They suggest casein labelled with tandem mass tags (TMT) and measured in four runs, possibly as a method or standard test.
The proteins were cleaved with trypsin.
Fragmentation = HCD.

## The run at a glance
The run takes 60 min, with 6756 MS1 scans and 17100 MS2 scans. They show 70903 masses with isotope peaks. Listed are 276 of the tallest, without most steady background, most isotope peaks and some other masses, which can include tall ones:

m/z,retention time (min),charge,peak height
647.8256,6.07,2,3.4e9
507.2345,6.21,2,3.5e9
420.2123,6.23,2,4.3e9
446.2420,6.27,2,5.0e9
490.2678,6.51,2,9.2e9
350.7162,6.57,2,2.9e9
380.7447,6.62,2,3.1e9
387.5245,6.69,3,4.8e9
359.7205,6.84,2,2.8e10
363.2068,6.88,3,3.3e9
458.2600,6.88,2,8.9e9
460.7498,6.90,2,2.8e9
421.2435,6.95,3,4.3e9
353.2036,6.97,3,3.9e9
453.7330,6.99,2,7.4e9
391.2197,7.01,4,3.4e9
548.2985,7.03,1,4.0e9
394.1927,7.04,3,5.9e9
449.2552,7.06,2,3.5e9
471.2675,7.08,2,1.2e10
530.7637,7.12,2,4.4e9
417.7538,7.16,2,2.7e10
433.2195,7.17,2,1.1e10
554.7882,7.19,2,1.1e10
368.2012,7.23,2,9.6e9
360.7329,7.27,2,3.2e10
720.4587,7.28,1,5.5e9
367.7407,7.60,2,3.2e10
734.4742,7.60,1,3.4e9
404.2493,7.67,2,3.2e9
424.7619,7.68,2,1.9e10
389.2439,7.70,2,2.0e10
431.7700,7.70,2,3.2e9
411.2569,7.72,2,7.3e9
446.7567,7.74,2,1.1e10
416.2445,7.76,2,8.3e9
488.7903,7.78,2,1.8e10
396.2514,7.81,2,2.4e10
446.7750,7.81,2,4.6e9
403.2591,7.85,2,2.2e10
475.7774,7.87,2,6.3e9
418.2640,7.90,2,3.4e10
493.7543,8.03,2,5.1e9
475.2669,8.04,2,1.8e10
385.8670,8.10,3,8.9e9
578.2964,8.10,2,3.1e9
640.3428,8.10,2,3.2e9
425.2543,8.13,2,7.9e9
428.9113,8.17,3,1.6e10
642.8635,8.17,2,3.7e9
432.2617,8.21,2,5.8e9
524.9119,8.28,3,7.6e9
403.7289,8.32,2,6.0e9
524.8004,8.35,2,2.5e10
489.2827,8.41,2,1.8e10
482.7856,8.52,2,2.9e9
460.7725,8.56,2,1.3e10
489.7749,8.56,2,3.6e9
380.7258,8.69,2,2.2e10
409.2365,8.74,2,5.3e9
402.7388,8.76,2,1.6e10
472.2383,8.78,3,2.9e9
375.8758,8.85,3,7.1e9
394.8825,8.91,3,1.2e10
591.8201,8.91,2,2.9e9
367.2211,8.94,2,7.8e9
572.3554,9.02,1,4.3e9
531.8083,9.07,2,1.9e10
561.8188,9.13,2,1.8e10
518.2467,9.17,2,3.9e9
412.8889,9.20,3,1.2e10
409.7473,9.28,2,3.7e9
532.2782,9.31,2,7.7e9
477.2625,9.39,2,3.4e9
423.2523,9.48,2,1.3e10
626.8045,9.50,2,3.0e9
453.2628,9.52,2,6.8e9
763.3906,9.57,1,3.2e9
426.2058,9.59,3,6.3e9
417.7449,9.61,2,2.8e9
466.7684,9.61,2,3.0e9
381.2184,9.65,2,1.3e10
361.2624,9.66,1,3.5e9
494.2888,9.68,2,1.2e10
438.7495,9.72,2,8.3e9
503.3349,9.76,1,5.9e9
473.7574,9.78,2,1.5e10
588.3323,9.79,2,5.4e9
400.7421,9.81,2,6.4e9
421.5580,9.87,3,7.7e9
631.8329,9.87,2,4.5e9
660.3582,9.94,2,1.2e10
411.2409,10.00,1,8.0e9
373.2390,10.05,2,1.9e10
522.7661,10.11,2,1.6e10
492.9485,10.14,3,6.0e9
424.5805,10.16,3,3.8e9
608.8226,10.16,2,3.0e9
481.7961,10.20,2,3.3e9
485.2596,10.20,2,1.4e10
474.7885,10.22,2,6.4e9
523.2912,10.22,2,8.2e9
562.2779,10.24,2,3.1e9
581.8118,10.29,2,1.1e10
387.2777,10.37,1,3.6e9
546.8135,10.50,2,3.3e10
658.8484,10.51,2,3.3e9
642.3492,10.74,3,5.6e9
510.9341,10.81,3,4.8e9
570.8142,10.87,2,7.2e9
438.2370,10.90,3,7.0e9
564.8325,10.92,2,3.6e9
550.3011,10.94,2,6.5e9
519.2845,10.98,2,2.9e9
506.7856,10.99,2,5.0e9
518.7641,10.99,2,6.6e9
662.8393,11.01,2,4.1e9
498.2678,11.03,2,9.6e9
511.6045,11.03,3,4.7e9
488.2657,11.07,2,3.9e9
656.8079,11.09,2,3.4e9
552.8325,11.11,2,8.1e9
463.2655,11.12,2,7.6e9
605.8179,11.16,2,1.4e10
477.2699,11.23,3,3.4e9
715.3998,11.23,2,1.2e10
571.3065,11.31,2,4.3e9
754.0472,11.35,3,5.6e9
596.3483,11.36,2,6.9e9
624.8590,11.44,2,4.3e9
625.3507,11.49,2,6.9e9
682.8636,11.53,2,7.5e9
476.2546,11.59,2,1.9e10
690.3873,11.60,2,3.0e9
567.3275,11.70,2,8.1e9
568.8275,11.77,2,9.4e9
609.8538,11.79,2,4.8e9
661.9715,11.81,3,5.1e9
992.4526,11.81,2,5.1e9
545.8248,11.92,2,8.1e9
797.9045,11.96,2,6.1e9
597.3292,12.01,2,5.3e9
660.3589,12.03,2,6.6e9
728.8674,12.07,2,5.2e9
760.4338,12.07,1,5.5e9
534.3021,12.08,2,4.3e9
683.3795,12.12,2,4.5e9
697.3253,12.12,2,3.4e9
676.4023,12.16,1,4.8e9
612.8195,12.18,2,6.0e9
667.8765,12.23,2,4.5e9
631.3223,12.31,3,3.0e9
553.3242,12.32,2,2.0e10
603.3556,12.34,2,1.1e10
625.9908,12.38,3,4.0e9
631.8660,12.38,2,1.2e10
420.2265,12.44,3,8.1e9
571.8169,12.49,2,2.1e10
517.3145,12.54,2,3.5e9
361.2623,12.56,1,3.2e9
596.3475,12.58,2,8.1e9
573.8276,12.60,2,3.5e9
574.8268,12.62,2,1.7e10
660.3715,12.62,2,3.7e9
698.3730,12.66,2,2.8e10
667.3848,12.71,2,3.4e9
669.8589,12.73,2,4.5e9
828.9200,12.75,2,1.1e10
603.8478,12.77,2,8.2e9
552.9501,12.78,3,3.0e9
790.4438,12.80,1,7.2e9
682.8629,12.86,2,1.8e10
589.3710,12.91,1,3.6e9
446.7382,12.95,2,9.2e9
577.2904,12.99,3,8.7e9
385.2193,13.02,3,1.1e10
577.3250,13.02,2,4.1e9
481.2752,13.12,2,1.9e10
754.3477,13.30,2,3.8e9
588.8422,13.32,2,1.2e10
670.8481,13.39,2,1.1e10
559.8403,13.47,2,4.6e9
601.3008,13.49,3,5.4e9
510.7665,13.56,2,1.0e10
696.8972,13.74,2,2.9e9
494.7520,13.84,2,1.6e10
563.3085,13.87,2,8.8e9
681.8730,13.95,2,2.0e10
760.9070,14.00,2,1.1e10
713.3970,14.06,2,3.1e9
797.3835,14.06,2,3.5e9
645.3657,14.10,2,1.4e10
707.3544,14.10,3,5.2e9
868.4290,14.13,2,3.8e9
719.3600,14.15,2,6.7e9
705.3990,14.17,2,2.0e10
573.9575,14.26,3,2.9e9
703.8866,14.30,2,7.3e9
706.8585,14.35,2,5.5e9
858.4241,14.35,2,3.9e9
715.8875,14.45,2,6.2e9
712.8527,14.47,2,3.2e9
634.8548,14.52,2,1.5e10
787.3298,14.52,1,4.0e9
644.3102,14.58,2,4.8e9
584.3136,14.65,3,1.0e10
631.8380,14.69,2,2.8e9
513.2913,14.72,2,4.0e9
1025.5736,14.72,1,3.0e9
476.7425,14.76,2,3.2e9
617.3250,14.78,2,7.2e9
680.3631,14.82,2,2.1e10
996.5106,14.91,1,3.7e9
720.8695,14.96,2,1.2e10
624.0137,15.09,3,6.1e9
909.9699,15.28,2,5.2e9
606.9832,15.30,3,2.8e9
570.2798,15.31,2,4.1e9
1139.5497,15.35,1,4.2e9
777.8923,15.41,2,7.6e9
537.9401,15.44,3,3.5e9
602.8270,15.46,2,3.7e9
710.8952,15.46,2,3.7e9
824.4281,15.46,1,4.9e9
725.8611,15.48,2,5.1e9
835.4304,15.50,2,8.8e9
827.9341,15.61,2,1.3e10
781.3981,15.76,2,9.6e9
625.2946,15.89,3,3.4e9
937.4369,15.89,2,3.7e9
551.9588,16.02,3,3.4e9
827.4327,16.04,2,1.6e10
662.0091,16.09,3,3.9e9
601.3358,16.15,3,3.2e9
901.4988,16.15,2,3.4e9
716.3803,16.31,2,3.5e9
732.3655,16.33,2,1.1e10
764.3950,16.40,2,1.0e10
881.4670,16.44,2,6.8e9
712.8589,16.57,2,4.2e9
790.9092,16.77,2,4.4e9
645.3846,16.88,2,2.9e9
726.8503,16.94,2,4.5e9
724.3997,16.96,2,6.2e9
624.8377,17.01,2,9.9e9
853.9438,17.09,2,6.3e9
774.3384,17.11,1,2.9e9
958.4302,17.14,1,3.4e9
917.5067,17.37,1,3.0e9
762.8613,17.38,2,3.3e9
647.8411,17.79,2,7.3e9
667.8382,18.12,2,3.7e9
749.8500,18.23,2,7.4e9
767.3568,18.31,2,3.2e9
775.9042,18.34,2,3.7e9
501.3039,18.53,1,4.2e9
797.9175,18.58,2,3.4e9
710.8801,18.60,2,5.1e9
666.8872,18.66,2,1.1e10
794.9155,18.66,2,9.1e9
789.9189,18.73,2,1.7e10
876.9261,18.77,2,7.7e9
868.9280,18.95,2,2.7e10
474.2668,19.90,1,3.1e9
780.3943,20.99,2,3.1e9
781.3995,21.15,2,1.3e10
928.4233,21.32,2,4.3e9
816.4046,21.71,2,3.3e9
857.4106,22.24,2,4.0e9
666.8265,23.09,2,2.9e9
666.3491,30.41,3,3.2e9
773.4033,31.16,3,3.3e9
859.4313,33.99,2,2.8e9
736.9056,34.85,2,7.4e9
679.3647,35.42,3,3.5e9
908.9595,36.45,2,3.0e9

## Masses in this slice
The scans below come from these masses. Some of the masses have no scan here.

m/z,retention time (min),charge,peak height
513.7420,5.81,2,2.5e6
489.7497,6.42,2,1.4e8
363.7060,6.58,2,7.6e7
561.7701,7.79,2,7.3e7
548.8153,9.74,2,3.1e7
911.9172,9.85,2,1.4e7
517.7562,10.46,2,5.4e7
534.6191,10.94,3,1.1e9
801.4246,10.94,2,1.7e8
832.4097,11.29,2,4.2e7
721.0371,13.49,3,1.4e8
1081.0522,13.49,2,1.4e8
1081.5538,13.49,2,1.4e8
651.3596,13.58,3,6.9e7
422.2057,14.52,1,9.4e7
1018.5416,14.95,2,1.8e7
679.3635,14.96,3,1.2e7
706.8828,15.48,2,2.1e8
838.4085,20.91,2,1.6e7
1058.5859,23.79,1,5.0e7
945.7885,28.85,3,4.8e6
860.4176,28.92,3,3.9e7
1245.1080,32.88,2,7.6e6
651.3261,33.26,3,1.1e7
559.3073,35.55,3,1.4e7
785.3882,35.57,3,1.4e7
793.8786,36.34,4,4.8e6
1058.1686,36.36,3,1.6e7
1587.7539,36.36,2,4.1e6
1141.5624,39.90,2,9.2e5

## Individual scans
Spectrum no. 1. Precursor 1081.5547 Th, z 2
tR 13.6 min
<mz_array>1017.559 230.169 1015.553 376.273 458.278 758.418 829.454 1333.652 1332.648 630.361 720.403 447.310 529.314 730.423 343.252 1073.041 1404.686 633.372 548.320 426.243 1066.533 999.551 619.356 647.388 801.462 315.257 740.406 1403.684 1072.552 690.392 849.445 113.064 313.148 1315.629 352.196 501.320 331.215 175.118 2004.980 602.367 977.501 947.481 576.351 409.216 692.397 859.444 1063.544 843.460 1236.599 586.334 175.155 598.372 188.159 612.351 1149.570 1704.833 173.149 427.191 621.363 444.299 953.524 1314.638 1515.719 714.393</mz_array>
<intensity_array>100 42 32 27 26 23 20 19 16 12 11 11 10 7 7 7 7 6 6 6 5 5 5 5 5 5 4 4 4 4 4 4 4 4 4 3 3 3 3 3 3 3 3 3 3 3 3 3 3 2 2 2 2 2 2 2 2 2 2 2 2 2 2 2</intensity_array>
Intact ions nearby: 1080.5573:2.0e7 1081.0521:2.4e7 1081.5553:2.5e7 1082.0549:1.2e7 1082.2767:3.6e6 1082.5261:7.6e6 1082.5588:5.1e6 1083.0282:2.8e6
Proposed sequence: [TMT6plex]-LDATQAPSGNQESGEAK[TMT6plex] selected as M+1 (high, 99%)
Fragment annotation: 230.169 [whole tag], 313.148 [internal APSG], 315.257 [a(1)], 343.252 [b(1)], 376.273 [y(1)], 447.310 [y(2)], 458.278 [b(2)], 501.320 [a(3)], 529.314 [b(3)], 576.351 [y(3)], 602.367 [a(4)], 612.351 [b(4)-H2O], 630.361 [b(4)], 633.372 [y(4)], 720.403 [y(5)], 730.423 [a(5)], 740.406 [b(5)-H2O], 758.418 [b(5)], 801.462 [a(6)], 829.454 [b(6)], 849.445 [y(6)], 977.501 [y(7)], 1314.638 [y(11)-H2O], 1315.629 [y(11)-NH3], 1332.648 [y(11)], 1333.652 [y(11) 13C], 1403.684 [y(12)], 1404.686 [y(12) 13C]

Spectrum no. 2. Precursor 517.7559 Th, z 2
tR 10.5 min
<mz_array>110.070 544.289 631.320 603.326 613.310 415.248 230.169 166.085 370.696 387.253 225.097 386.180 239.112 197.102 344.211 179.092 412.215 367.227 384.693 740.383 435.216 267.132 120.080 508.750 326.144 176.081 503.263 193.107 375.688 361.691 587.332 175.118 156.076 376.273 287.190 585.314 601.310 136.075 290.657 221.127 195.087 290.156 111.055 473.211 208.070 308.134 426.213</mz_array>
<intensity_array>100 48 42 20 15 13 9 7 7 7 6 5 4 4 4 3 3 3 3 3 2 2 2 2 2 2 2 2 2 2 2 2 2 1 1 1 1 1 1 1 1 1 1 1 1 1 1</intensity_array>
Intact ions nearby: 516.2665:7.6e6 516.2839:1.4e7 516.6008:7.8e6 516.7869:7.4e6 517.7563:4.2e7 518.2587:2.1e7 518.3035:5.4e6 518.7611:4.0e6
Proposed sequence: [TMT6plex]-GGAESHTF (high, 99%)
Fragment annotation: 110.070 [imm H], 120.080 [imm F], 166.085 [y(1)], 197.102 [internal SH-CO], 225.097 [internal SH], 230.169 [whole tag], 239.112 [internal HT], 267.132 [y(2)], 287.190 [b(1)], 308.134 [internal SHT-H2O], 326.144 [internal SHT], 344.211 [b(2)], 375.688 [b(6)-H2O 2+], 384.693 [b(6) 2+], 386.180 [y(3)-H2O], 387.253 [a(3)], 415.248 [b(3)], 426.213 [b(7)-H2O 2+], 435.216 [b(7) 2+], 473.211 [y(4)-H2O], 508.750 [precursor-H2O 2+], 544.289 [b(4)], 603.326 [a(5)], 613.310 [b(5)-H2O], 631.320 [b(5)]

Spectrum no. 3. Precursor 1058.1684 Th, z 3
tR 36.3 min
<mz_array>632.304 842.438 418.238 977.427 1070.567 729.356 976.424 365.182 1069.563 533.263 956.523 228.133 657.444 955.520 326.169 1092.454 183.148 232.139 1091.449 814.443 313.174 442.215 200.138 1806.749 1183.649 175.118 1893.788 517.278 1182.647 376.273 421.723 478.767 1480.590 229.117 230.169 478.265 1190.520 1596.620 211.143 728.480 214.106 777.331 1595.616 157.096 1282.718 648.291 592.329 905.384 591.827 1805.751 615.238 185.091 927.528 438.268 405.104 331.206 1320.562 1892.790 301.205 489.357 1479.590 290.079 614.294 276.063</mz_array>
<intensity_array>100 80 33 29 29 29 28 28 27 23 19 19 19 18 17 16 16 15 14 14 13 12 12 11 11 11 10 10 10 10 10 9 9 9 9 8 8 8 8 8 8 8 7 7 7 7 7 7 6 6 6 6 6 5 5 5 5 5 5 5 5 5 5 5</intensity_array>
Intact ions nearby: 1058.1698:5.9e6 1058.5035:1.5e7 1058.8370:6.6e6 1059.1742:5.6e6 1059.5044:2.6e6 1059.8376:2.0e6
Proposed sequence: [TMT6plex]-ASEDPLLNLVSPLDC[Carbamidomethyl]EVDAQEDDSVGR (high, 99%)
Fragment annotation: 157.096 [internal VG], 175.118 [y(1)], 183.148 [internal PL-CO], 185.091 [internal SP], 200.138 [internal LN-CO], 211.143 [internal PL], 228.133 [internal LN], 229.117 [internal LD], 230.169 [whole tag], 232.139 [y(2)], 276.063 [internal DC[Carbamidomethyl]], 290.079 [internal C[Carbamidomethyl]E], 301.205 [b(1)], 326.169 [internal DPL], 331.206 [y(3)], 405.104 [internal DC[Carbamidomethyl]E], 418.238 [y(4)], 438.268 [internal PLLN], 517.278 [b(3)], 533.263 [y(5)], 614.294 [b(4)-H2O], 615.238 [internal PLDC[Carbamidomethyl]E], 632.304 [b(4)], 648.291 [y(6)], 729.356 [b(5)], 777.331 [y(7)], 814.443 [a(6)], 842.438 [b(6)], 905.384 [y(8)], 927.528 [a(7)], 955.520 [b(7)], 956.523 [b(7) 13C], 976.424 [y(9)], 977.427 [y(9) 13C], 1069.563 [b(8)], 1070.567 [b(8) 13C], 1091.449 [y(10)], 1092.454 [y(10) 13C], 1182.647 [b(9)], 1183.649 [b(9) 13C], 1190.520 [y(11)], 1479.590 [y(13)]

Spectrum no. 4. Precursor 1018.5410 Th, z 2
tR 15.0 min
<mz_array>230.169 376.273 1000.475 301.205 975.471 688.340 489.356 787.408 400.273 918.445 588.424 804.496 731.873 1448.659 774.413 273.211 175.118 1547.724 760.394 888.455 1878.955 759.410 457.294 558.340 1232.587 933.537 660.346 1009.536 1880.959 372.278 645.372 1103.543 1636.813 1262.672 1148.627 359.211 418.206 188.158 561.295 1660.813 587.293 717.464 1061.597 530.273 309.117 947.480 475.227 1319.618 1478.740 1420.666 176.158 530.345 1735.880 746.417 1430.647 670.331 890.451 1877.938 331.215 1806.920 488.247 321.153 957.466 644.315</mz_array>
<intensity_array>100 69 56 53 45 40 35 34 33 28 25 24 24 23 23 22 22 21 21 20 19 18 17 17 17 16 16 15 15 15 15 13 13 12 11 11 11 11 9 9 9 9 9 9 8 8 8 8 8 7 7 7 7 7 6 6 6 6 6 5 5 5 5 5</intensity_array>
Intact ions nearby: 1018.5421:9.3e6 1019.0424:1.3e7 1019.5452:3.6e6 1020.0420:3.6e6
Proposed sequence: [TMT6plex]-AVGTSENSQESEVIK[TMT6plex] (high, 99%)
Fragment annotation: 230.169 [whole tag], 273.211 [a(1)], 301.205 [b(1)], 372.278 [a(2)], 376.273 [y(1)], 400.273 [b(2)], 457.294 [b(3)], 489.356 [y(2)], 530.345 [a(4)], 558.340 [b(4)], 588.424 [y(3)], 645.372 [b(5)], 717.464 [y(4)], 746.417 [a(6)], 774.413 [b(6)], 804.496 [y(5)], 888.455 [b(7)], 933.537 [y(6)], 1009.536 [precursor-H2O 2+], 1061.597 [y(7)], 1103.543 [b(9)], 1148.627 [y(8)], 1232.587 [b(10)], 1262.672 [y(9)], 1319.618 [b(11)], 1420.666 [a(12)], 1430.647 [b(12)-H2O], 1448.659 [b(12)], 1478.740 [y(11)], 1547.724 [b(13)], 1636.813 [y(13)], 1660.813 [b(14)], 1735.880 [y(14)]

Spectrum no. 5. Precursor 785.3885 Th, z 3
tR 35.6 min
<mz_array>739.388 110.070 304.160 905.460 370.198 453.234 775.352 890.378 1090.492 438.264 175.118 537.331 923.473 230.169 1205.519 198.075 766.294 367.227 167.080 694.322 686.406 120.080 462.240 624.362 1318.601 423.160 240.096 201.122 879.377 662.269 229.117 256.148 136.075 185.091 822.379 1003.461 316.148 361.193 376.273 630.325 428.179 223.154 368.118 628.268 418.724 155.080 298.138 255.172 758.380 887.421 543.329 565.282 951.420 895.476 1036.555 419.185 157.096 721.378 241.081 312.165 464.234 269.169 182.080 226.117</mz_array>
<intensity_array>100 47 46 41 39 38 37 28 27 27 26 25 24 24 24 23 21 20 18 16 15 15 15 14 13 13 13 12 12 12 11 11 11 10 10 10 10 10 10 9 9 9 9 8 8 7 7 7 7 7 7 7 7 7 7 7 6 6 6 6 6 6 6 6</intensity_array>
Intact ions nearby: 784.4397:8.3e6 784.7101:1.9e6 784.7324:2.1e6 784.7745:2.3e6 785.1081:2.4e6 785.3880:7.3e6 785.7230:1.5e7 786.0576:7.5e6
Proposed sequence: [TMT6plex]-HAVSDPSILDSLDLNEDER (high, 99%)
Fragment annotation: 110.070 [imm H], 157.096 [internal PS-CO], 167.080 [internal PS-H2O], 175.118 [y(1)], 185.091 [internal PS], 201.122 [internal SI], 229.117 [internal LD], 230.169 [whole tag], 269.169 [b(3) 2+], 298.138 [internal LDS-H2O], 304.160 [y(2)], 316.148 [internal LDS], 361.193 [b(5)-H2O 2+], 367.227 [b(1)], 370.198 [b(5) 2+], 418.724 [b(6) 2+], 419.185 [y(3)], 438.264 [b(2)], 453.234 [b(7)-H2O 2+], 462.240 [b(7) 2+], 537.331 [b(3)], 624.362 [b(4)], 662.269 [y(5)], 721.378 [b(5)-H2O], 739.388 [b(5)], 775.352 [y(6)], 890.378 [y(7)], 895.476 [a(7)], 905.460 [b(7)-H2O], 923.473 [b(7)], 1003.461 [y(8)], 1036.555 [b(8)], 1090.492 [y(9)], 1205.519 [y(10)], 1318.601 [y(11)]

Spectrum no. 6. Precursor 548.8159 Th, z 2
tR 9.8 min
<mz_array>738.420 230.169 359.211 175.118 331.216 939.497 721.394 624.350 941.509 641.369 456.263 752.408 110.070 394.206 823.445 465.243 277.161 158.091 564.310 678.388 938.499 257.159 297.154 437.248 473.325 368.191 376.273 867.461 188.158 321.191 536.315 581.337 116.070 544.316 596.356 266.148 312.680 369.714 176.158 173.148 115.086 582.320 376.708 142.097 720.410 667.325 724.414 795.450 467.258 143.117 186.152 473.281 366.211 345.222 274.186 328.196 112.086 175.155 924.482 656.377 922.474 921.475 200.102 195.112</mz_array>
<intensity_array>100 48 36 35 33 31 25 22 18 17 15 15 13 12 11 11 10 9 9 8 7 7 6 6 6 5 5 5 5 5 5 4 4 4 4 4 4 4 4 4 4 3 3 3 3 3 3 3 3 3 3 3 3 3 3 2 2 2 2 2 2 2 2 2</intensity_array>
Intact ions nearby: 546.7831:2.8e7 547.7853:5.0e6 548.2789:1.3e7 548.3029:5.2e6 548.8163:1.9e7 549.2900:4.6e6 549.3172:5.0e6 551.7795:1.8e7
Proposed sequence: [TMT6plex]-EPPAQAVR (high, 99%)
Fragment annotation: 112.086 [imm R-NH3], 158.091 [y(1)-NH3], 175.118 [y(1)], 195.112 [internal PP], 200.102 [internal AQ], 230.169 [whole tag], 257.159 [y(2)-NH3], 266.148 [internal PPA], 274.186 [y(2)], 297.154 [internal PAQ], 321.191 [y(6) 2+], 328.196 [y(3)-NH3], 331.216 [a(1)], 345.222 [y(3)], 359.211 [b(1)], 368.191 [internal PAQA], 369.714 [y(7) 2+], 394.206 [internal PPAQ], 456.263 [b(2)], 465.243 [internal PPAQA], 467.258 [internal PAQAV], 473.281 [y(4)], 544.316 [y(5)], 564.310 [internal PPAQAV], 596.356 [a(4)], 624.350 [b(4)], 641.369 [y(6)], 721.394 [y(7)-NH3], 724.414 [a(5)], 738.420 [y(7)], 752.408 [b(5)], 795.450 [a(6)], 823.445 [b(6)]

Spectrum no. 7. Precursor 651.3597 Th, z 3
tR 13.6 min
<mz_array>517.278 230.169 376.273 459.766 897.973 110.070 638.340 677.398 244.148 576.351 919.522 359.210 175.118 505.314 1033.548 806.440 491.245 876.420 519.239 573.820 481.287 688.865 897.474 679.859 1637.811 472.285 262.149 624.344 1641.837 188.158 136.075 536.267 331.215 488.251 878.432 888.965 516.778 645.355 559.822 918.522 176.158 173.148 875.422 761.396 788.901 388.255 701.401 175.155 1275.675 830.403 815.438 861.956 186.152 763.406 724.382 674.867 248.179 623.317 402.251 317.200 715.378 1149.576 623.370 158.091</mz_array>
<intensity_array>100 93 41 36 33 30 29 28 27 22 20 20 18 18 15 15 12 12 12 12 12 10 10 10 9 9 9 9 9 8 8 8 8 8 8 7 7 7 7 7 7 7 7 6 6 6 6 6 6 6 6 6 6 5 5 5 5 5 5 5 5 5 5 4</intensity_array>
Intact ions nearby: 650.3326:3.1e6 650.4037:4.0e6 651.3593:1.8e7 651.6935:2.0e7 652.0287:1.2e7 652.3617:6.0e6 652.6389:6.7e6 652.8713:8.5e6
Proposed sequence: [TMT6plex]-SK[TMT6plex]EDDLETAEK[TMT6plex] (high, 99%)
Fragment annotation: 230.169 [whole tag], 317.200 [b(1)], 376.273 [y(1)], 402.251 [b(3) 2+], 459.766 [b(4) 2+], 505.314 [y(2)], 517.278 [b(5) 2+], 573.820 [b(6) 2+], 576.351 [y(3)], 638.340 [b(7) 2+], 645.355 [precursor-H2O 3+], 677.398 [y(4)], 679.859 [b(8)-H2O 2+], 688.865 [b(8) 2+], 715.378 [b(9)-H2O 2+], 724.382 [b(9) 2+], 788.901 [b(10) 2+], 806.440 [y(5)], 918.522 [b(4)], 919.522 [y(6)], 1033.548 [b(5)], 1149.576 [y(8)], 1275.675 [b(7)]

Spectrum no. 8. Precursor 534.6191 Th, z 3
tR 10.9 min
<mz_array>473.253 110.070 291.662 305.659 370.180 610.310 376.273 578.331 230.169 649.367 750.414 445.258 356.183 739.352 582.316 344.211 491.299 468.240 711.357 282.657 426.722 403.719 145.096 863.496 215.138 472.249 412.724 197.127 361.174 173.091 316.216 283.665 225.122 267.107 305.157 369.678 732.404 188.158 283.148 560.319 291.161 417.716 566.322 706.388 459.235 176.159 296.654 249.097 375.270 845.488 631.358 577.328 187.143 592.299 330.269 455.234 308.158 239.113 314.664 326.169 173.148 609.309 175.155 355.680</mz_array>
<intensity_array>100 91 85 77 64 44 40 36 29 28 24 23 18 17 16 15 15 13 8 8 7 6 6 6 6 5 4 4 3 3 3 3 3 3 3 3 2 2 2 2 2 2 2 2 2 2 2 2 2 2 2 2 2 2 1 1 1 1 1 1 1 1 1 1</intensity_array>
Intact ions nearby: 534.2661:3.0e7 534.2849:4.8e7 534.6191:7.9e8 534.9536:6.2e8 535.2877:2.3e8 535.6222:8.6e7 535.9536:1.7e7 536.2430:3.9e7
Proposed sequence: [TMT6plex]-NEHELTASDK[TMT6plex] (high, 99%)
Fragment annotation: 110.070 [imm H], 145.096 [internal TA-CO], 173.091 [internal TA], 187.143 [internal LT-CO], 197.127 [internal LT-H2O], 215.138 [internal LT], 230.169 [whole tag], 239.113 [internal EH-CO], 249.097 [internal EH-H2O], 267.107 [internal EH], 296.654 [b(3)-H2O 2+], 305.659 [b(3) 2+], 316.216 [a(1)], 344.211 [b(1)], 361.174 [b(4)-H2O 2+], 370.180 [b(4) 2+], 376.273 [y(1)], 417.716 [b(5)-H2O 2+], 426.722 [b(5) 2+], 445.258 [a(2)], 468.240 [b(6)-H2O 2+], 473.253 [b(2)], 491.299 [y(2)], 560.319 [y(3)-H2O], 578.331 [y(3)], 582.316 [a(3)], 592.299 [b(3)-H2O], 610.310 [b(3)], 631.358 [y(4)-H2O], 649.367 [y(4)], 711.357 [a(4)], 732.404 [y(5)-H2O], 739.352 [b(4)], 750.414 [y(5)], 845.488 [y(6)-H2O], 863.496 [y(6)]

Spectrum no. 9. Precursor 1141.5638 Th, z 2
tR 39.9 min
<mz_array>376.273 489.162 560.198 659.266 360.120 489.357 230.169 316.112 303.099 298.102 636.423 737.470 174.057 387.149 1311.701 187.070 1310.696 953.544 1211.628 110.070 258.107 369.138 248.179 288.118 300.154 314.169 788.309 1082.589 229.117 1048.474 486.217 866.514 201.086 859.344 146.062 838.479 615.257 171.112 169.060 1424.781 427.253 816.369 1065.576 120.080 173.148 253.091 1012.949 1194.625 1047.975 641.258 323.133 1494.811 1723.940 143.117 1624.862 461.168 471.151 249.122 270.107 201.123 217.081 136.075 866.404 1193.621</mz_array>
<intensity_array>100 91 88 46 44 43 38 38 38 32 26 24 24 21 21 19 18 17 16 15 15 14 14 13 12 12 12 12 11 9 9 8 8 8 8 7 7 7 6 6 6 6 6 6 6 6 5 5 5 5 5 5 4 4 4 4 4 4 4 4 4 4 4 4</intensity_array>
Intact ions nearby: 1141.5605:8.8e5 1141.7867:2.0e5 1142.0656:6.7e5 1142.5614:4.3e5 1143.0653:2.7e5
Proposed sequence: [Acetyl]-MEGEAVEAIVEESETFIK[TMT6plex] (high, 99%)
Fragment annotation: 120.080 [imm F], 143.117 [internal AV-CO], 146.062 [a(1)], 169.060 [internal EG-H2O], 171.112 [internal AV], 174.057 [b(1)], 187.070 [internal EG], 201.086 [internal EA], 201.123 [internal VE-CO], 217.081 [internal ES], 229.117 [internal VE], 230.169 [whole tag], 249.122 [internal TF], 258.107 [internal GEA], 298.102 [internal EGE-H2O], 300.154 [internal EAV], 303.099 [b(2)], 314.169 [internal EAI], 316.112 [internal EGE], 360.120 [b(3)], 376.273 [y(1)], 387.149 [internal EGEA], 461.168 [a(4)], 471.151 [b(4)-H2O], 489.162 [b(4)], 489.357 [y(2)], 560.198 [b(5)], 636.423 [y(3)], 641.258 [b(6)-H2O], 659.266 [b(6)], 737.470 [y(4)], 788.309 [b(7)], 859.344 [b(8)], 866.514 [y(5)], 953.544 [y(6)], 1082.589 [y(7)], 1193.621 [y(8)-H2O], 1194.625 [y(8)-H2O 13C], 1211.628 [y(8)], 1310.696 [y(9)], 1311.701 [y(9) 13C], 1494.811 [y(11)]

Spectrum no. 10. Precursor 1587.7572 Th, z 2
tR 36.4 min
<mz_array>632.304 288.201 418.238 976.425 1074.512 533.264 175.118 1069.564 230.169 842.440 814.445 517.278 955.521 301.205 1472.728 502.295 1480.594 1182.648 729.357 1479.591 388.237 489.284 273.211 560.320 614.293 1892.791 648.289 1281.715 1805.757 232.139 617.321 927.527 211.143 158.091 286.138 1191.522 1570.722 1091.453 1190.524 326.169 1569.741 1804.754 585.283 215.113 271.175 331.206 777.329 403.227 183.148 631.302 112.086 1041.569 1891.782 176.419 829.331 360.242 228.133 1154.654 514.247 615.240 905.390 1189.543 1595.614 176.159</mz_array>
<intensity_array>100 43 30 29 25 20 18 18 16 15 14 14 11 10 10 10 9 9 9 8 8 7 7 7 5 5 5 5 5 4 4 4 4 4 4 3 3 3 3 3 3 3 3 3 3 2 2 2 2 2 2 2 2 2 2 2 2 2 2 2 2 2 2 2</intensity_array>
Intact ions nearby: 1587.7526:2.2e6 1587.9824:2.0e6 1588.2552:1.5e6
Proposed sequence: [TMT6plex]-ASEDPLLNLVSPLDC[Carbamidomethyl]EVDAQEDDSVGR selected as M+2 (high, 99%)
Fragment annotation: 112.086 [imm R-NH3], 158.091 [y(1)-NH3], 175.118 [y(1)], 183.148 [internal PL-CO], 211.143 [internal PL], 215.113 [y(2)-NH3], 228.133 [internal LN], 230.169 [whole tag], 232.139 [y(2)], 273.211 [a(1)], 286.138 [internal VDA], 301.205 [b(1)], 326.169 [internal DPL], 331.206 [y(3)], 360.242 [a(2)], 388.237 [b(2)], 418.238 [y(4)], 489.284 [a(3)], 517.278 [b(3)], 533.264 [y(5)], 614.293 [b(4)-H2O], 615.240 [internal PLDC[Carbamidomethyl]E], 632.304 [b(4)], 648.289 [y(6)], 729.357 [b(5)], 777.329 [y(7)], 814.445 [a(6)], 842.440 [b(6)], 905.390 [y(8)], 927.527 [a(7)], 955.521 [b(7)], 976.425 [y(9)], 1041.569 [a(8)], 1069.564 [b(8)], 1091.453 [y(10)], 1154.654 [a(9)], 1182.648 [b(9)], 1190.524 [y(11)], 1191.522 [y(11) 13C], 1281.715 [b(10)], 1479.591 [y(13)], 1480.594 [y(13) 13C], 1804.754 [y(16)], 1805.757 [y(16) 13C], 1891.782 [y(17)], 1892.791 [y(17) 13C]

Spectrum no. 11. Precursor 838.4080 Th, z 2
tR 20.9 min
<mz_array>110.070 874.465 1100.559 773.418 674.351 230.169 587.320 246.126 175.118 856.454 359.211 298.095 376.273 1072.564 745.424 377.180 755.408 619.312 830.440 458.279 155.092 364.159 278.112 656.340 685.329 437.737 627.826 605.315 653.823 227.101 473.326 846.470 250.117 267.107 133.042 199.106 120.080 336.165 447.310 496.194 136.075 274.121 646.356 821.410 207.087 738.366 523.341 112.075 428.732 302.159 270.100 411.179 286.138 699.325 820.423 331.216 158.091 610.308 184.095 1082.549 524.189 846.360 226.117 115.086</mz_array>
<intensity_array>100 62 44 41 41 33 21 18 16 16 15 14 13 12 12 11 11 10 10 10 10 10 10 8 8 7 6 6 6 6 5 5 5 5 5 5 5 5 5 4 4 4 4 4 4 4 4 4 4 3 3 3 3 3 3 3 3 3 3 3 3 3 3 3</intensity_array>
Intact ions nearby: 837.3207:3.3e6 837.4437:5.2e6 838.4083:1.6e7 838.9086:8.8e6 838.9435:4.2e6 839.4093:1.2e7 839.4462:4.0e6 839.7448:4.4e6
Proposed sequence: [TMT6plex]-EVESVTPEHC[Carbamidomethyl]IF (high, 99%)
Fragment annotation: 110.070 [imm H], 120.080 [imm F], 133.042 [imm C(cam)], 199.106 [internal TP], 227.101 [internal PE], 230.169 [whole tag], 246.126 [internal C[Carbamidomethyl]I-CO], 267.107 [internal EH], 270.100 [internal HC[Carbamidomethyl]-CO], 274.121 [internal C[Carbamidomethyl]I], 298.095 [internal HC[Carbamidomethyl]], 331.216 [a(1)], 359.211 [b(1)], 364.159 [internal PEH], 411.179 [internal HC[Carbamidomethyl]I], 458.279 [b(2)], 524.189 [internal PEHC[Carbamidomethyl]], 587.320 [b(3)], 610.308 [b(9)-H2O 2+], 619.312 [b(9) 2+], 646.356 [a(4)], 656.340 [b(4)-H2O], 674.351 [b(4)], 699.325 [b(10) 2+], 745.424 [a(5)], 755.408 [b(5)-H2O], 773.418 [b(5)], 846.470 [a(6)], 856.454 [b(6)-H2O], 874.465 [b(6)], 1072.564 [a(8)], 1082.549 [b(8)-H2O], 1100.559 [b(8)]

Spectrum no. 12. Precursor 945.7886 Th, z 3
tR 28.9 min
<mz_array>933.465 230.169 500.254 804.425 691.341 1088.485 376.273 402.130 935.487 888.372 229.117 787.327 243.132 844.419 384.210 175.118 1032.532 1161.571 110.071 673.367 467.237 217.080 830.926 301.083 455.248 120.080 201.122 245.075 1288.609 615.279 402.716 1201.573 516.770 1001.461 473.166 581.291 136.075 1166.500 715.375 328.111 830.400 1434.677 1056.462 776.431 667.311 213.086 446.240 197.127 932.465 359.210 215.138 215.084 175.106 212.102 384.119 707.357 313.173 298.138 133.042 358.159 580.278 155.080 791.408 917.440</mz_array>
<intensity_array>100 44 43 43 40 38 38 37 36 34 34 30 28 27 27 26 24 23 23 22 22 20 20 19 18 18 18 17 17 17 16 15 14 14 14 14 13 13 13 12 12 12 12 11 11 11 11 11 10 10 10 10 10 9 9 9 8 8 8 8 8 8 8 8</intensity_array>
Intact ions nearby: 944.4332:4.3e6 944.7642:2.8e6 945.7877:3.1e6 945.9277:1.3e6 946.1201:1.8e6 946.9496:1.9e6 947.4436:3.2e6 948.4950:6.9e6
Proposed sequence: [TMT6plex]-ETSSGIEVEASDLSLSLTGDDGGPNR (high, 99%)
Fragment annotation: 175.118 [y(1)], 212.102 [internal GGP], 230.169 [whole tag], 358.159 [internal EVE], 359.210 [b(1)], 500.254 [y(5)], 615.279 [y(6)], 691.341 [b(5)], 776.431 [a(6)], 787.327 [y(8)], 804.425 [b(6)], 888.372 [y(9)], 933.465 [b(7)], 1001.461 [y(10)], 1032.532 [b(8)], 1088.485 [y(11)], 1161.571 [b(9)], 1201.573 [y(12)], 1288.609 [y(13)], 1434.677 [b(12)]

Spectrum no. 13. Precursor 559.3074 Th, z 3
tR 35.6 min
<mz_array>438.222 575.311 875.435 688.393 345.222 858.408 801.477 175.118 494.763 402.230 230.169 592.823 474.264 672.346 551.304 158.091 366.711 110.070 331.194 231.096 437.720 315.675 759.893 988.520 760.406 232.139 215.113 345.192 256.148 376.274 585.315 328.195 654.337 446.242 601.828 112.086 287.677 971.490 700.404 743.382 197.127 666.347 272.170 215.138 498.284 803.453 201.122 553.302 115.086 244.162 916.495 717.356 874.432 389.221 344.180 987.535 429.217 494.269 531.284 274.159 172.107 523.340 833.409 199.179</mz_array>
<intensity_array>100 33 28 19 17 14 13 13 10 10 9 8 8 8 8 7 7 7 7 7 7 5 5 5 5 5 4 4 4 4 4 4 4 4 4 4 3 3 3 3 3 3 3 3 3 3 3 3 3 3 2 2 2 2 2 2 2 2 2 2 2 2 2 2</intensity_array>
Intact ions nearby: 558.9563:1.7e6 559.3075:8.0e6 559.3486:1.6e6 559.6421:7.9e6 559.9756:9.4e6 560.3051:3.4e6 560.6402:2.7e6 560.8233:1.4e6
Proposed sequence: [TMT6plex]-RESSADILTEIGR (high, 99%)
Fragment annotation: 112.086 [imm R-NH3], 158.091 [y(1)-NH3], 175.118 [y(1)], 197.127 [internal LT-H2O], 215.113 [y(2)-NH3], 215.138 [internal LT], 230.169 [whole tag], 231.096 [internal TE], 232.139 [y(2)], 328.195 [y(3)-NH3], 344.180 [internal LTE], 345.192 [b(4) 2+], 345.222 [y(3)], 429.217 [b(6)-H2O 2+], 438.222 [b(6) 2+], 474.264 [y(4)], 494.269 [y(9) 2+], 494.763 [b(7) 2+], 498.284 [b(2)-NH3], 551.304 [b(8) 2+], 553.302 [precursor-H2O 3+], 575.311 [y(5)], 585.315 [b(3)-NH3], 592.823 [b(9)-H2O 2+], 601.828 [b(9) 2+], 666.347 [b(10) 2+], 672.346 [b(4)-NH3], 688.393 [y(6)], 743.382 [b(5)-NH3], 760.406 [b(5)], 801.477 [y(7)], 858.408 [b(6)-NH3], 875.435 [b(6)], 916.495 [y(8)], 971.490 [b(7)-NH3], 987.535 [y(9)], 988.520 [b(7)]

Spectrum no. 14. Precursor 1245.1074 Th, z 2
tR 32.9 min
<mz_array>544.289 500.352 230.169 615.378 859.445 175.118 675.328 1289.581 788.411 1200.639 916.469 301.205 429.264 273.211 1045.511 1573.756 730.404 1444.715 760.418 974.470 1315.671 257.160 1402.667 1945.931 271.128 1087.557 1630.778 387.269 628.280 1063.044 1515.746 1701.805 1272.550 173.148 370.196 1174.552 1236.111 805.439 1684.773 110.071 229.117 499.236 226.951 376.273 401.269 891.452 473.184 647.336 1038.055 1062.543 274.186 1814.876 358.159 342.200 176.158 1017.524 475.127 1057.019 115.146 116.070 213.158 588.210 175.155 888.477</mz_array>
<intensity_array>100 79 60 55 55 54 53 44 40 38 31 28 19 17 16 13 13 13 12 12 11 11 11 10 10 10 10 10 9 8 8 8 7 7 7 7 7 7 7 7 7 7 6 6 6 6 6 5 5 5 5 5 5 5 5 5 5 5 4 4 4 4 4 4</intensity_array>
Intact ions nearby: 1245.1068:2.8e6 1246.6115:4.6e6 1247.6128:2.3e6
Proposed sequence: [TMT6plex]-AQDMLQEEDLIDEDDILVR (high, 99%)
Fragment annotation: 175.118 [y(1)], 213.158 [internal LV], 229.117 [internal DL], 230.169 [whole tag], 257.160 [y(2)-NH3], 273.211 [a(1)], 274.186 [y(2)], 301.205 [b(1)], 342.200 [internal DLI], 358.159 [internal EDL], 387.269 [y(3)], 401.269 [a(2)], 429.264 [b(2)], 473.184 [internal IDED], 475.127 [internal DEDD], 500.352 [y(4)], 544.289 [b(3)], 615.378 [y(5)], 647.336 [a(4)], 675.328 [b(4)], 730.404 [y(6)], 760.418 [a(5)], 788.411 [b(5)], 859.445 [y(7)], 888.477 [a(6)], 916.469 [b(6)], 974.470 [y(8)], 1017.524 [a(7)], 1045.511 [b(7)], 1087.557 [y(9)], 1174.552 [b(8)], 1200.639 [y(10)], 1236.111 [precursor-H2O 2+], 1272.550 [b(9)-NH3], 1289.581 [b(9)], 1315.671 [y(11)], 1402.667 [b(10)], 1444.715 [y(12)], 1515.746 [b(11)], 1573.756 [y(13)], 1630.778 [b(12)], 1684.773 [y(14)-NH3], 1701.805 [y(14)], 1814.876 [y(15)], 1945.931 [y(16)]

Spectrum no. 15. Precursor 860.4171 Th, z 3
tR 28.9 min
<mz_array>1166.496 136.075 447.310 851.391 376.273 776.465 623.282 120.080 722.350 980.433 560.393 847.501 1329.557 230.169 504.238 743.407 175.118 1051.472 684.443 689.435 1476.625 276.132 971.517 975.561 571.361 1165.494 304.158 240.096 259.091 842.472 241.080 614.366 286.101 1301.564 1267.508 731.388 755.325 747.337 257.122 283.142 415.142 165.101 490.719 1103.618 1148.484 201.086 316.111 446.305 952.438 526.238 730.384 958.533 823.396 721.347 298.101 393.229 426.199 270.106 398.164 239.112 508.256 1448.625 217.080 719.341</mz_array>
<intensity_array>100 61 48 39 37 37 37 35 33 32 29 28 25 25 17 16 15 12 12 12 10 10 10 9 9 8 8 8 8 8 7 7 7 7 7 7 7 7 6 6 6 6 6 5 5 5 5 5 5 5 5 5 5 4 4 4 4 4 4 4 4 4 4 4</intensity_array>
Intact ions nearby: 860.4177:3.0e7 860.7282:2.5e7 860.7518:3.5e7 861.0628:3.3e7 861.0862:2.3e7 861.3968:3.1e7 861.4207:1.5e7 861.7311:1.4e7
Proposed sequence: [TMT6plex]-YDDVEEAN[Deamidated]YFQQASELAK[TMT6plex] (high, 99%)
Fragment annotation: 120.080 [imm F], 136.075 [imm Y], 201.086 [internal EA], 217.080 [internal SE], 230.169 [whole tag], 241.080 [internal EE-H2O], 257.122 [internal QQ], 259.091 [internal EE], 276.132 [internal FQ], 298.101 [internal EAN[Deamidated]-H2O], 316.111 [internal EAN[Deamidated]], 376.273 [y(1)], 393.229 [b(1)], 447.310 [y(2)], 508.256 [b(2)], 560.393 [y(3)], 623.282 [b(3)], 689.435 [y(4)], 722.350 [b(4)], 776.465 [y(5)], 823.396 [a(5)], 847.501 [y(6)], 851.391 [b(5)], 952.438 [a(6)], 958.533 [y(7)-NH3], 975.561 [y(7)], 980.433 [b(6)], 1051.472 [b(7)], 1103.618 [y(8)], 1148.484 [b(8)-H2O], 1166.496 [b(8)], 1301.564 [a(9)], 1329.557 [b(9)], 1448.625 [a(10)], 1476.625 [b(10)]

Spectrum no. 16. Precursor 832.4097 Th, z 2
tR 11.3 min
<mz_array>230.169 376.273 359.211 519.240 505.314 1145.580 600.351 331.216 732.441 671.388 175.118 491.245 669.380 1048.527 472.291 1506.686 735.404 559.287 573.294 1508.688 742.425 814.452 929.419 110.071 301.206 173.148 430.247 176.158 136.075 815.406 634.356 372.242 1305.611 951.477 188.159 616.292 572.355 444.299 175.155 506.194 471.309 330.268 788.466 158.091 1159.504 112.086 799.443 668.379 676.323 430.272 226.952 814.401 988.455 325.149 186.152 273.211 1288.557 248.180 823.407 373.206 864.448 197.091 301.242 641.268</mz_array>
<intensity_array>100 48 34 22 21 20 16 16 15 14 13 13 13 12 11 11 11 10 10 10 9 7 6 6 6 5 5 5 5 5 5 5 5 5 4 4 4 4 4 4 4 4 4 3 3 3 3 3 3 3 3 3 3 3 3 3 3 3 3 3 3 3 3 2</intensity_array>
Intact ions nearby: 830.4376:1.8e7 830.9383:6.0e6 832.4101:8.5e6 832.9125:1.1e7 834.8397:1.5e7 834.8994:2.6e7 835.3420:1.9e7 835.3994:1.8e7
Proposed sequence: [TMT6plex]-EC[Carbamidomethyl]PPSETEEK[TMT6plex] (high, 99%)
Fragment annotation: 230.169 [whole tag], 331.216 [a(1)], 359.211 [b(1)], 376.273 [y(1)], 491.245 [a(2)], 505.314 [y(2)], 519.240 [b(2)], 573.294 [y(8) 2+], 616.292 [b(3)], 634.356 [y(3)], 735.404 [y(4)], 823.407 [precursor-H2O 2+], 864.448 [y(5)], 929.419 [b(6)], 951.477 [y(6)], 1048.527 [y(7)], 1145.580 [y(8)], 1159.504 [b(8)], 1288.557 [b(9)], 1305.611 [y(9)]

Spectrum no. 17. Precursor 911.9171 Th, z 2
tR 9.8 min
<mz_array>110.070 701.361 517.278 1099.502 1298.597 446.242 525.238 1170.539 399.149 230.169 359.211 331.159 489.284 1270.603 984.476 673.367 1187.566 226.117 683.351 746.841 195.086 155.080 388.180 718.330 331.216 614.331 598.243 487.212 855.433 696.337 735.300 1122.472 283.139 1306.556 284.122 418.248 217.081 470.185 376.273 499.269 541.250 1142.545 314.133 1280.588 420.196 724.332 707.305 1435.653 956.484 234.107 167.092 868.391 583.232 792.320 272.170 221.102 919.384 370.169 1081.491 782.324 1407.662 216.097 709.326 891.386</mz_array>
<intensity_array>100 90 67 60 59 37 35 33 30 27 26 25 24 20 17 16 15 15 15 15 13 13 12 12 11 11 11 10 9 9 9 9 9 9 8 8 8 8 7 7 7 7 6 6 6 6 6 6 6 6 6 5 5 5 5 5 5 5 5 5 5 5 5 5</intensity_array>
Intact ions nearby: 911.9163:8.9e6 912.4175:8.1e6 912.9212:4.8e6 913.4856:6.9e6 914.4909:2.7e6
Proposed sequence: [TMT6plex]-ESAPSPGEDAQHGPQS (high, 99%)
Fragment annotation: 110.070 [imm H], 155.080 [internal PG], 167.092 [internal HG-CO], 195.086 [internal HG], 216.097 [y(2)-H2O], 217.081 [y(2)-NH3], 226.117 [internal PQ], 230.169 [whole tag], 234.107 [y(2)], 283.139 [internal GPQ], 284.122 [internal PGE], 314.133 [y(3)-NH3], 331.159 [y(3)], 331.216 [a(1)], 359.211 [b(1)], 370.169 [y(4)-H2O], 388.180 [y(4)], 399.149 [internal PGED], 418.248 [a(2)], 420.196 [internal QHGP], 446.242 [b(2)], 470.185 [internal PGEDA], 489.284 [a(3)], 499.269 [b(3)-H2O], 517.278 [b(3)], 525.238 [y(5)], 583.232 [internal PSPGED], 598.243 [internal PGEDAQ], 614.331 [b(4)], 673.367 [a(5)], 683.351 [b(5)-H2O], 701.361 [b(5)], 707.305 [y(7)-NH3], 709.326 [b(12)-H2O 2+], 718.330 [b(12) 2+], 724.332 [y(7)], 746.841 [b(13) 2+], 855.433 [b(7)], 956.484 [a(8)], 984.476 [b(8)], 1081.491 [b(9)-H2O], 1099.502 [b(9)], 1122.472 [y(11)], 1142.545 [a(10)], 1170.539 [b(10)], 1270.603 [a(11)], 1280.588 [b(11)-H2O], 1298.597 [b(11)], 1306.556 [y(13)], 1407.662 [a(12)], 1435.653 [b(12)]

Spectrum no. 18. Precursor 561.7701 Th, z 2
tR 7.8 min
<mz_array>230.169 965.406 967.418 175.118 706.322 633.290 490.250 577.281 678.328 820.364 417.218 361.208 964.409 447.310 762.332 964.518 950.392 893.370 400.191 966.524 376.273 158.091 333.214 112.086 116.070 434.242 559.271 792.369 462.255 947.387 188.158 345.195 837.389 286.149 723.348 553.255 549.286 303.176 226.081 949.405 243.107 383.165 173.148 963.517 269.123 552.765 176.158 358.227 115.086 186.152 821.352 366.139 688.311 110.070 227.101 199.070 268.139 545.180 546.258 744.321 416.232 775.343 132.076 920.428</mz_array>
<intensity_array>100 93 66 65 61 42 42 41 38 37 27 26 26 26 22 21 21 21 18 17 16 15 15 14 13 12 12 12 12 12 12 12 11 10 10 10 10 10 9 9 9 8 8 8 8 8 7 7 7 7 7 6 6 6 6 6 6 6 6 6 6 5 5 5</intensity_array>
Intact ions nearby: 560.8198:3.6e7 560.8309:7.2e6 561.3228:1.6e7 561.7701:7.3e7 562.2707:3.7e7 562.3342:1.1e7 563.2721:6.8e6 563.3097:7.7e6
Proposed sequence: [TMT6plex]-MESENQR (high, 99%)
Fragment annotation: 112.086 [imm R-NH3], 158.091 [y(1)-NH3], 175.118 [y(1)], 230.169 [whole tag], 243.107 [internal NQ], 286.149 [y(2)-NH3], 303.176 [y(2)], 333.214 [a(1)], 361.208 [b(1)], 400.191 [y(3)-NH3], 417.218 [y(3)], 462.255 [a(2)], 490.250 [b(2)], 546.258 [y(4)], 549.286 [a(3)], 552.765 [precursor-H2O 2+], 553.255 [precursor-NH3 2+], 559.271 [b(3)-H2O], 577.281 [b(3)], 633.290 [y(5)], 678.328 [a(4)], 688.311 [b(4)-H2O], 706.322 [b(4)], 744.321 [y(6)-H2O], 762.332 [y(6)], 792.369 [a(5)], 820.364 [b(5)]

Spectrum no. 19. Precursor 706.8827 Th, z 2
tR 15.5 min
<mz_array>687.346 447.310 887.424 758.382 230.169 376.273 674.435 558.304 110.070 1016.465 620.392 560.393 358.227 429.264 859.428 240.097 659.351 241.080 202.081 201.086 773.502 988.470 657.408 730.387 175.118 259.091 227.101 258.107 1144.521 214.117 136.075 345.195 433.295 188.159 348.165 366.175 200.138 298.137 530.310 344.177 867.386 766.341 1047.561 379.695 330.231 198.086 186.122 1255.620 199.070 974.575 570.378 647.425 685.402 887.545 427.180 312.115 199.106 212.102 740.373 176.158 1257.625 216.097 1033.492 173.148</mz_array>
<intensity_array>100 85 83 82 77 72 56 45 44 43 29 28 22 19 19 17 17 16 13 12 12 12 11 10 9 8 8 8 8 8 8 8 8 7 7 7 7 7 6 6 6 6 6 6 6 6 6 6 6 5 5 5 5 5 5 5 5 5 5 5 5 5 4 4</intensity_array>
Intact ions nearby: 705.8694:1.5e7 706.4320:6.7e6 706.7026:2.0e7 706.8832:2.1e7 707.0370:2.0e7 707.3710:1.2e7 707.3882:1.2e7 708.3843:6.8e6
Proposed sequence: [TMT6plex]-DYEETIGK[TMT6plex] (fairly high, 90%)
Fragment annotation: 136.075 [imm Y], 230.169 [whole tag], 345.195 [b(1)], 376.273 [y(1)], 433.295 [y(2)], 647.425 [y(4)], 766.341 [b(4)], 867.386 [b(5)]
Likely also present: [TMT6plex]-QAEEAEEQSNVNLAK[TMT6plex] (3+, m/z 706.70): 429.264 [b(2)], 447.310 [y(2)], 558.304 [b(3)], 560.393 [y(3)], 674.435 [y(4)], 687.346 [b(4)], 758.382 [b(5)], 773.502 [y(5)], 887.424 [b(6)], 887.545 [y(6)], 974.575 [y(7)], 1016.465 [b(7)], 1144.521 [b(8)]

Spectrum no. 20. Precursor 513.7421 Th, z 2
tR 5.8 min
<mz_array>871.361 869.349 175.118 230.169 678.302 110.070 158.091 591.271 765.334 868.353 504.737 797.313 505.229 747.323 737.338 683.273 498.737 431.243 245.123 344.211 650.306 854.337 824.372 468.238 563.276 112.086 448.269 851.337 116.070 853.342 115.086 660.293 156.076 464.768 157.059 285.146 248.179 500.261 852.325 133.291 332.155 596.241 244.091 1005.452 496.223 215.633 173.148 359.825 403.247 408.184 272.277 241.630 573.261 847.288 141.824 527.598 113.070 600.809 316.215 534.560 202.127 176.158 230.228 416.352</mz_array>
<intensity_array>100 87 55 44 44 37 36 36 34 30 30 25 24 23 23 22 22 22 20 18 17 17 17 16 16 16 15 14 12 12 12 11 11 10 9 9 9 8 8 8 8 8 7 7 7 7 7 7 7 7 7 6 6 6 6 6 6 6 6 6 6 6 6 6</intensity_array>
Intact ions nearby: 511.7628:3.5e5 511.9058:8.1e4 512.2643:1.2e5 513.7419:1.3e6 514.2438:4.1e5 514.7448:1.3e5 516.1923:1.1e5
Proposed sequence: [TMT6plex]-NSC[Carbamidomethyl]SSSR (high, 99%)
Fragment annotation: 112.086 [imm R-NH3], 158.091 [y(1)-NH3], 175.118 [y(1)], 230.169 [whole tag], 245.123 [y(2)-NH3], 316.215 [a(1)], 332.155 [y(3)-NH3], 344.211 [b(1)], 403.247 [a(2)], 431.243 [b(2)], 504.737 [precursor-H2O 2+], 505.229 [precursor-NH3 2+], 563.276 [a(3)], 573.261 [b(3)-H2O], 591.271 [b(3)], 596.241 [y(5)], 650.306 [a(4)], 660.293 [b(4)-H2O], 678.302 [b(4)], 683.273 [y(6)], 737.338 [a(5)], 747.323 [b(5)-H2O], 765.334 [b(5)]

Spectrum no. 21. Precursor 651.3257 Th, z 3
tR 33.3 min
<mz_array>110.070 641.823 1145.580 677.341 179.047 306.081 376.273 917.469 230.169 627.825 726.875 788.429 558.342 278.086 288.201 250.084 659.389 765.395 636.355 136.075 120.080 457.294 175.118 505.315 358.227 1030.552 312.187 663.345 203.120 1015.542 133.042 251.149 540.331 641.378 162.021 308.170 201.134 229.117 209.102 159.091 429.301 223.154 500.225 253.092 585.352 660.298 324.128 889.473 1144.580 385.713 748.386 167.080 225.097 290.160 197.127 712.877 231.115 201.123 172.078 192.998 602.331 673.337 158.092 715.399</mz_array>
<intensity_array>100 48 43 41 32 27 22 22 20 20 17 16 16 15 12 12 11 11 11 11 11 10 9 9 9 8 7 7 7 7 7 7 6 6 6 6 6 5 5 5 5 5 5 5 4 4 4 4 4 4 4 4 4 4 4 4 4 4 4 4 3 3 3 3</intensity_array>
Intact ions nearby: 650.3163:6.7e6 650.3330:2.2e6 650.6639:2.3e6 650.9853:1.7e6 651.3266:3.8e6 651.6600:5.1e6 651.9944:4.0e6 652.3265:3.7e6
Proposed sequence: [TMT6plex]-AGVTTEEIDHAVHLAC[Carbamidomethyl] (high, 99%)
Fragment annotation: 110.070 [imm H], 133.042 [imm C(cam)], 179.047 [y(1)], 201.123 [internal VT], 209.102 [internal HA], 223.154 [internal HL-CO], 225.097 [internal DH-CO], 229.117 [internal ID], 230.169 [whole tag], 250.084 [y(2)], 251.149 [internal HL], 253.092 [internal DH], 308.170 [internal HAV], 324.128 [internal DHA], 358.227 [b(2)], 429.301 [a(3)], 457.294 [b(3)], 500.225 [y(4)], 540.331 [b(4)-H2O], 558.342 [b(4)], 641.378 [b(5)-H2O], 641.823 [b(10) 2+], 659.389 [b(5)], 677.341 [b(11) 2+], 726.875 [b(12) 2+], 788.429 [b(6)], 889.473 [a(7)], 917.469 [b(7)], 1030.552 [b(8)], 1145.580 [b(9)]

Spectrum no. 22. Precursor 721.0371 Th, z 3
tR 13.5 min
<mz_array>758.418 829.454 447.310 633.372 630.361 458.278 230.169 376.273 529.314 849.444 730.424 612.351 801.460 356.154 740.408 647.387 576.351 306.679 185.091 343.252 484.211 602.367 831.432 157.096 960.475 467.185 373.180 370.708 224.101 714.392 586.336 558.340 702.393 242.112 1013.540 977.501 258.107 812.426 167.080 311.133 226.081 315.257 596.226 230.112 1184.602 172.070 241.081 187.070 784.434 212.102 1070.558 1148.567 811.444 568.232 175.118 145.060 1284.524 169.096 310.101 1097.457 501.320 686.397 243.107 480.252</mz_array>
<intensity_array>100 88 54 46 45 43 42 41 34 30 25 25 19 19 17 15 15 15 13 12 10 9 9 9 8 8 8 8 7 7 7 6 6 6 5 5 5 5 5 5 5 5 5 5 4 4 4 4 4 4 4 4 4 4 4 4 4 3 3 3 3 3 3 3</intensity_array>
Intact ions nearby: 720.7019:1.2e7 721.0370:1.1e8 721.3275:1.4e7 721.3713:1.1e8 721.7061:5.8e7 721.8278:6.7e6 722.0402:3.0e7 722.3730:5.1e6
Proposed sequence: [TMT6plex]-LDATQAPSGNQESGEAK[TMT6plex] (high, 99%)
Fragment annotation: 145.060 [internal SG], 157.096 [internal PS-CO], 167.080 [internal PS-H2O], 169.096 [internal AP], 172.070 [internal GN], 185.091 [internal PS], 187.070 [internal DA], 212.102 [internal TQ-H2O], 224.101 [internal PSG-H2O], 230.112 [internal TQ], 230.169 [whole tag], 242.112 [internal PSG], 243.107 [internal NQ], 258.107 [internal QE], 315.257 [a(1)], 343.252 [b(1)], 356.154 [internal PSGN], 376.273 [y(1)], 447.310 [y(2)], 458.278 [b(2)], 480.252 [y(7)-H2O 2+], 484.211 [internal PSGNQ], 501.320 [a(3)], 529.314 [b(3)], 558.340 [y(3)-H2O], 576.351 [y(3)], 602.367 [a(4)], 612.351 [b(4)-H2O], 630.361 [b(4)], 633.372 [y(4)], 702.393 [y(5)-H2O], 730.424 [a(5)], 740.408 [b(5)-H2O], 758.418 [b(5)], 801.460 [a(6)], 811.444 [b(6)-H2O], 812.426 [b(6)-NH3], 829.454 [b(6)], 831.432 [y(6)-H2O], 849.444 [y(6)], 960.475 [y(7)-NH3], 977.501 [y(7)], 1013.540 [b(8)], 1070.558 [b(9)], 1148.567 [y(9)], 1184.602 [b(10)]

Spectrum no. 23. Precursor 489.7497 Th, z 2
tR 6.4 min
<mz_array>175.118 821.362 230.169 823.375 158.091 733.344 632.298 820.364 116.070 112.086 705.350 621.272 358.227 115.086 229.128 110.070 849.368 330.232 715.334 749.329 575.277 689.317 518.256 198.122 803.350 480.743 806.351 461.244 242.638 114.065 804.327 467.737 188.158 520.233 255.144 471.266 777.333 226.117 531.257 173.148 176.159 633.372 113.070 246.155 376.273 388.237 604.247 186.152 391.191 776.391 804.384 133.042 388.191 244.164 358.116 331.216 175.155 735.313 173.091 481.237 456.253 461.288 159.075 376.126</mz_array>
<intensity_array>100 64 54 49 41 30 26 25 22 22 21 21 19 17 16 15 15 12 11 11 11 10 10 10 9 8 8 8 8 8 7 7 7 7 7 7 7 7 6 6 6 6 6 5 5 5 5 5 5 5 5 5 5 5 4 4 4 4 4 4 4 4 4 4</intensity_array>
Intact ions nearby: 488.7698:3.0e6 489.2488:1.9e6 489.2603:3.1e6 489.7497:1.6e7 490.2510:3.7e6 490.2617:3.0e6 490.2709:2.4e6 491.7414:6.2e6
Proposed sequence: [TMT6plex]-QC[Carbamidomethyl]GGTAR (high, 99%)
Fragment annotation: 112.086 [imm R-NH3], 133.042 [imm C(cam)], 158.091 [y(1)-NH3], 175.118 [y(1)], 229.128 [y(2)-NH3], 230.169 [whole tag], 246.155 [y(2)], 330.232 [a(1)], 358.227 [b(1)], 376.126 [internal C[Carbamidomethyl]GGT], 461.244 [y(5)], 480.743 [precursor-H2O 2+], 481.237 [precursor-NH3 2+], 518.256 [b(2)], 575.277 [b(3)], 604.247 [y(6)-NH3], 621.272 [y(6)], 632.298 [b(4)], 705.350 [a(5)], 715.334 [b(5)-H2O], 733.344 [b(5)], 776.391 [a(6)], 804.384 [b(6)]

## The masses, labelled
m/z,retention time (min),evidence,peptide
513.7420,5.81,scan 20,[TMT6plex]-NSC[Carbamidomethyl]SSSR
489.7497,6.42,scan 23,[TMT6plex]-QC[Carbamidomethyl]GGTAR
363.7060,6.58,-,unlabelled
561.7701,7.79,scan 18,[TMT6plex]-MESENQR
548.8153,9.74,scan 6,[TMT6plex]-EPPAQAVR
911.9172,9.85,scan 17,[TMT6plex]-ESAPSPGEDAQHGPQS
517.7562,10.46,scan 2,[TMT6plex]-GGAESHTF
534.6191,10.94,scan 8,[TMT6plex]-NEHELTASDK[TMT6plex]
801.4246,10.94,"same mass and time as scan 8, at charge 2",[TMT6plex]-NEHELTASDK[TMT6plex]
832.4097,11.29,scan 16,[TMT6plex]-EC[Carbamidomethyl]PPSETEEK[TMT6plex]
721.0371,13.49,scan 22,[TMT6plex]-LDATQAPSGNQESGEAK[TMT6plex]
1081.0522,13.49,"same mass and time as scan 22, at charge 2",[TMT6plex]-LDATQAPSGNQESGEAK[TMT6plex]
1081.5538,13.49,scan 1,[TMT6plex]-LDATQAPSGNQESGEAK[TMT6plex] selected as M+1
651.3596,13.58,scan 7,[TMT6plex]-SK[TMT6plex]EDDLETAEK[TMT6plex]
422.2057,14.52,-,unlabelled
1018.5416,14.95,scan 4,[TMT6plex]-AVGTSENSQESEVIK[TMT6plex]
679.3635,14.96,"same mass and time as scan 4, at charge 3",[TMT6plex]-AVGTSENSQESEVIK[TMT6plex]
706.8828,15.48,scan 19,[TMT6plex]-DYEETIGK[TMT6plex]
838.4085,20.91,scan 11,[TMT6plex]-EVESVTPEHC[Carbamidomethyl]IF
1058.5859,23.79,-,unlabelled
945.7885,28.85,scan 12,[TMT6plex]-ETSSGIEVEASDLSLSLTGDDGGPNR
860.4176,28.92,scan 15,[TMT6plex]-YDDVEEAN[Deamidated]YFQQASELAK[TMT6plex]
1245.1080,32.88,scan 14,[TMT6plex]-AQDMLQEEDLIDEDDILVR
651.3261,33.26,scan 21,[TMT6plex]-AGVTTEEIDHAVHLAC[Carbamidomethyl]
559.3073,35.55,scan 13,[TMT6plex]-RESSADILTEIGR
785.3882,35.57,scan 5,[TMT6plex]-HAVSDPSILDSLDLNEDER
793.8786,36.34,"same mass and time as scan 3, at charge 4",[TMT6plex]-ASEDPLLNLVSPLDC[Carbamidomethyl]EVDAQEDDSVGR
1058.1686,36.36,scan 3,[TMT6plex]-ASEDPLLNLVSPLDC[Carbamidomethyl]EVDAQEDDSVGR
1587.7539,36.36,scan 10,[TMT6plex]-ASEDPLLNLVSPLDC[Carbamidomethyl]EVDAQEDDSVGR selected as M+2
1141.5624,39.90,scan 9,[Acetyl]-MEGEAVEAIVEESETFIK[TMT6plex]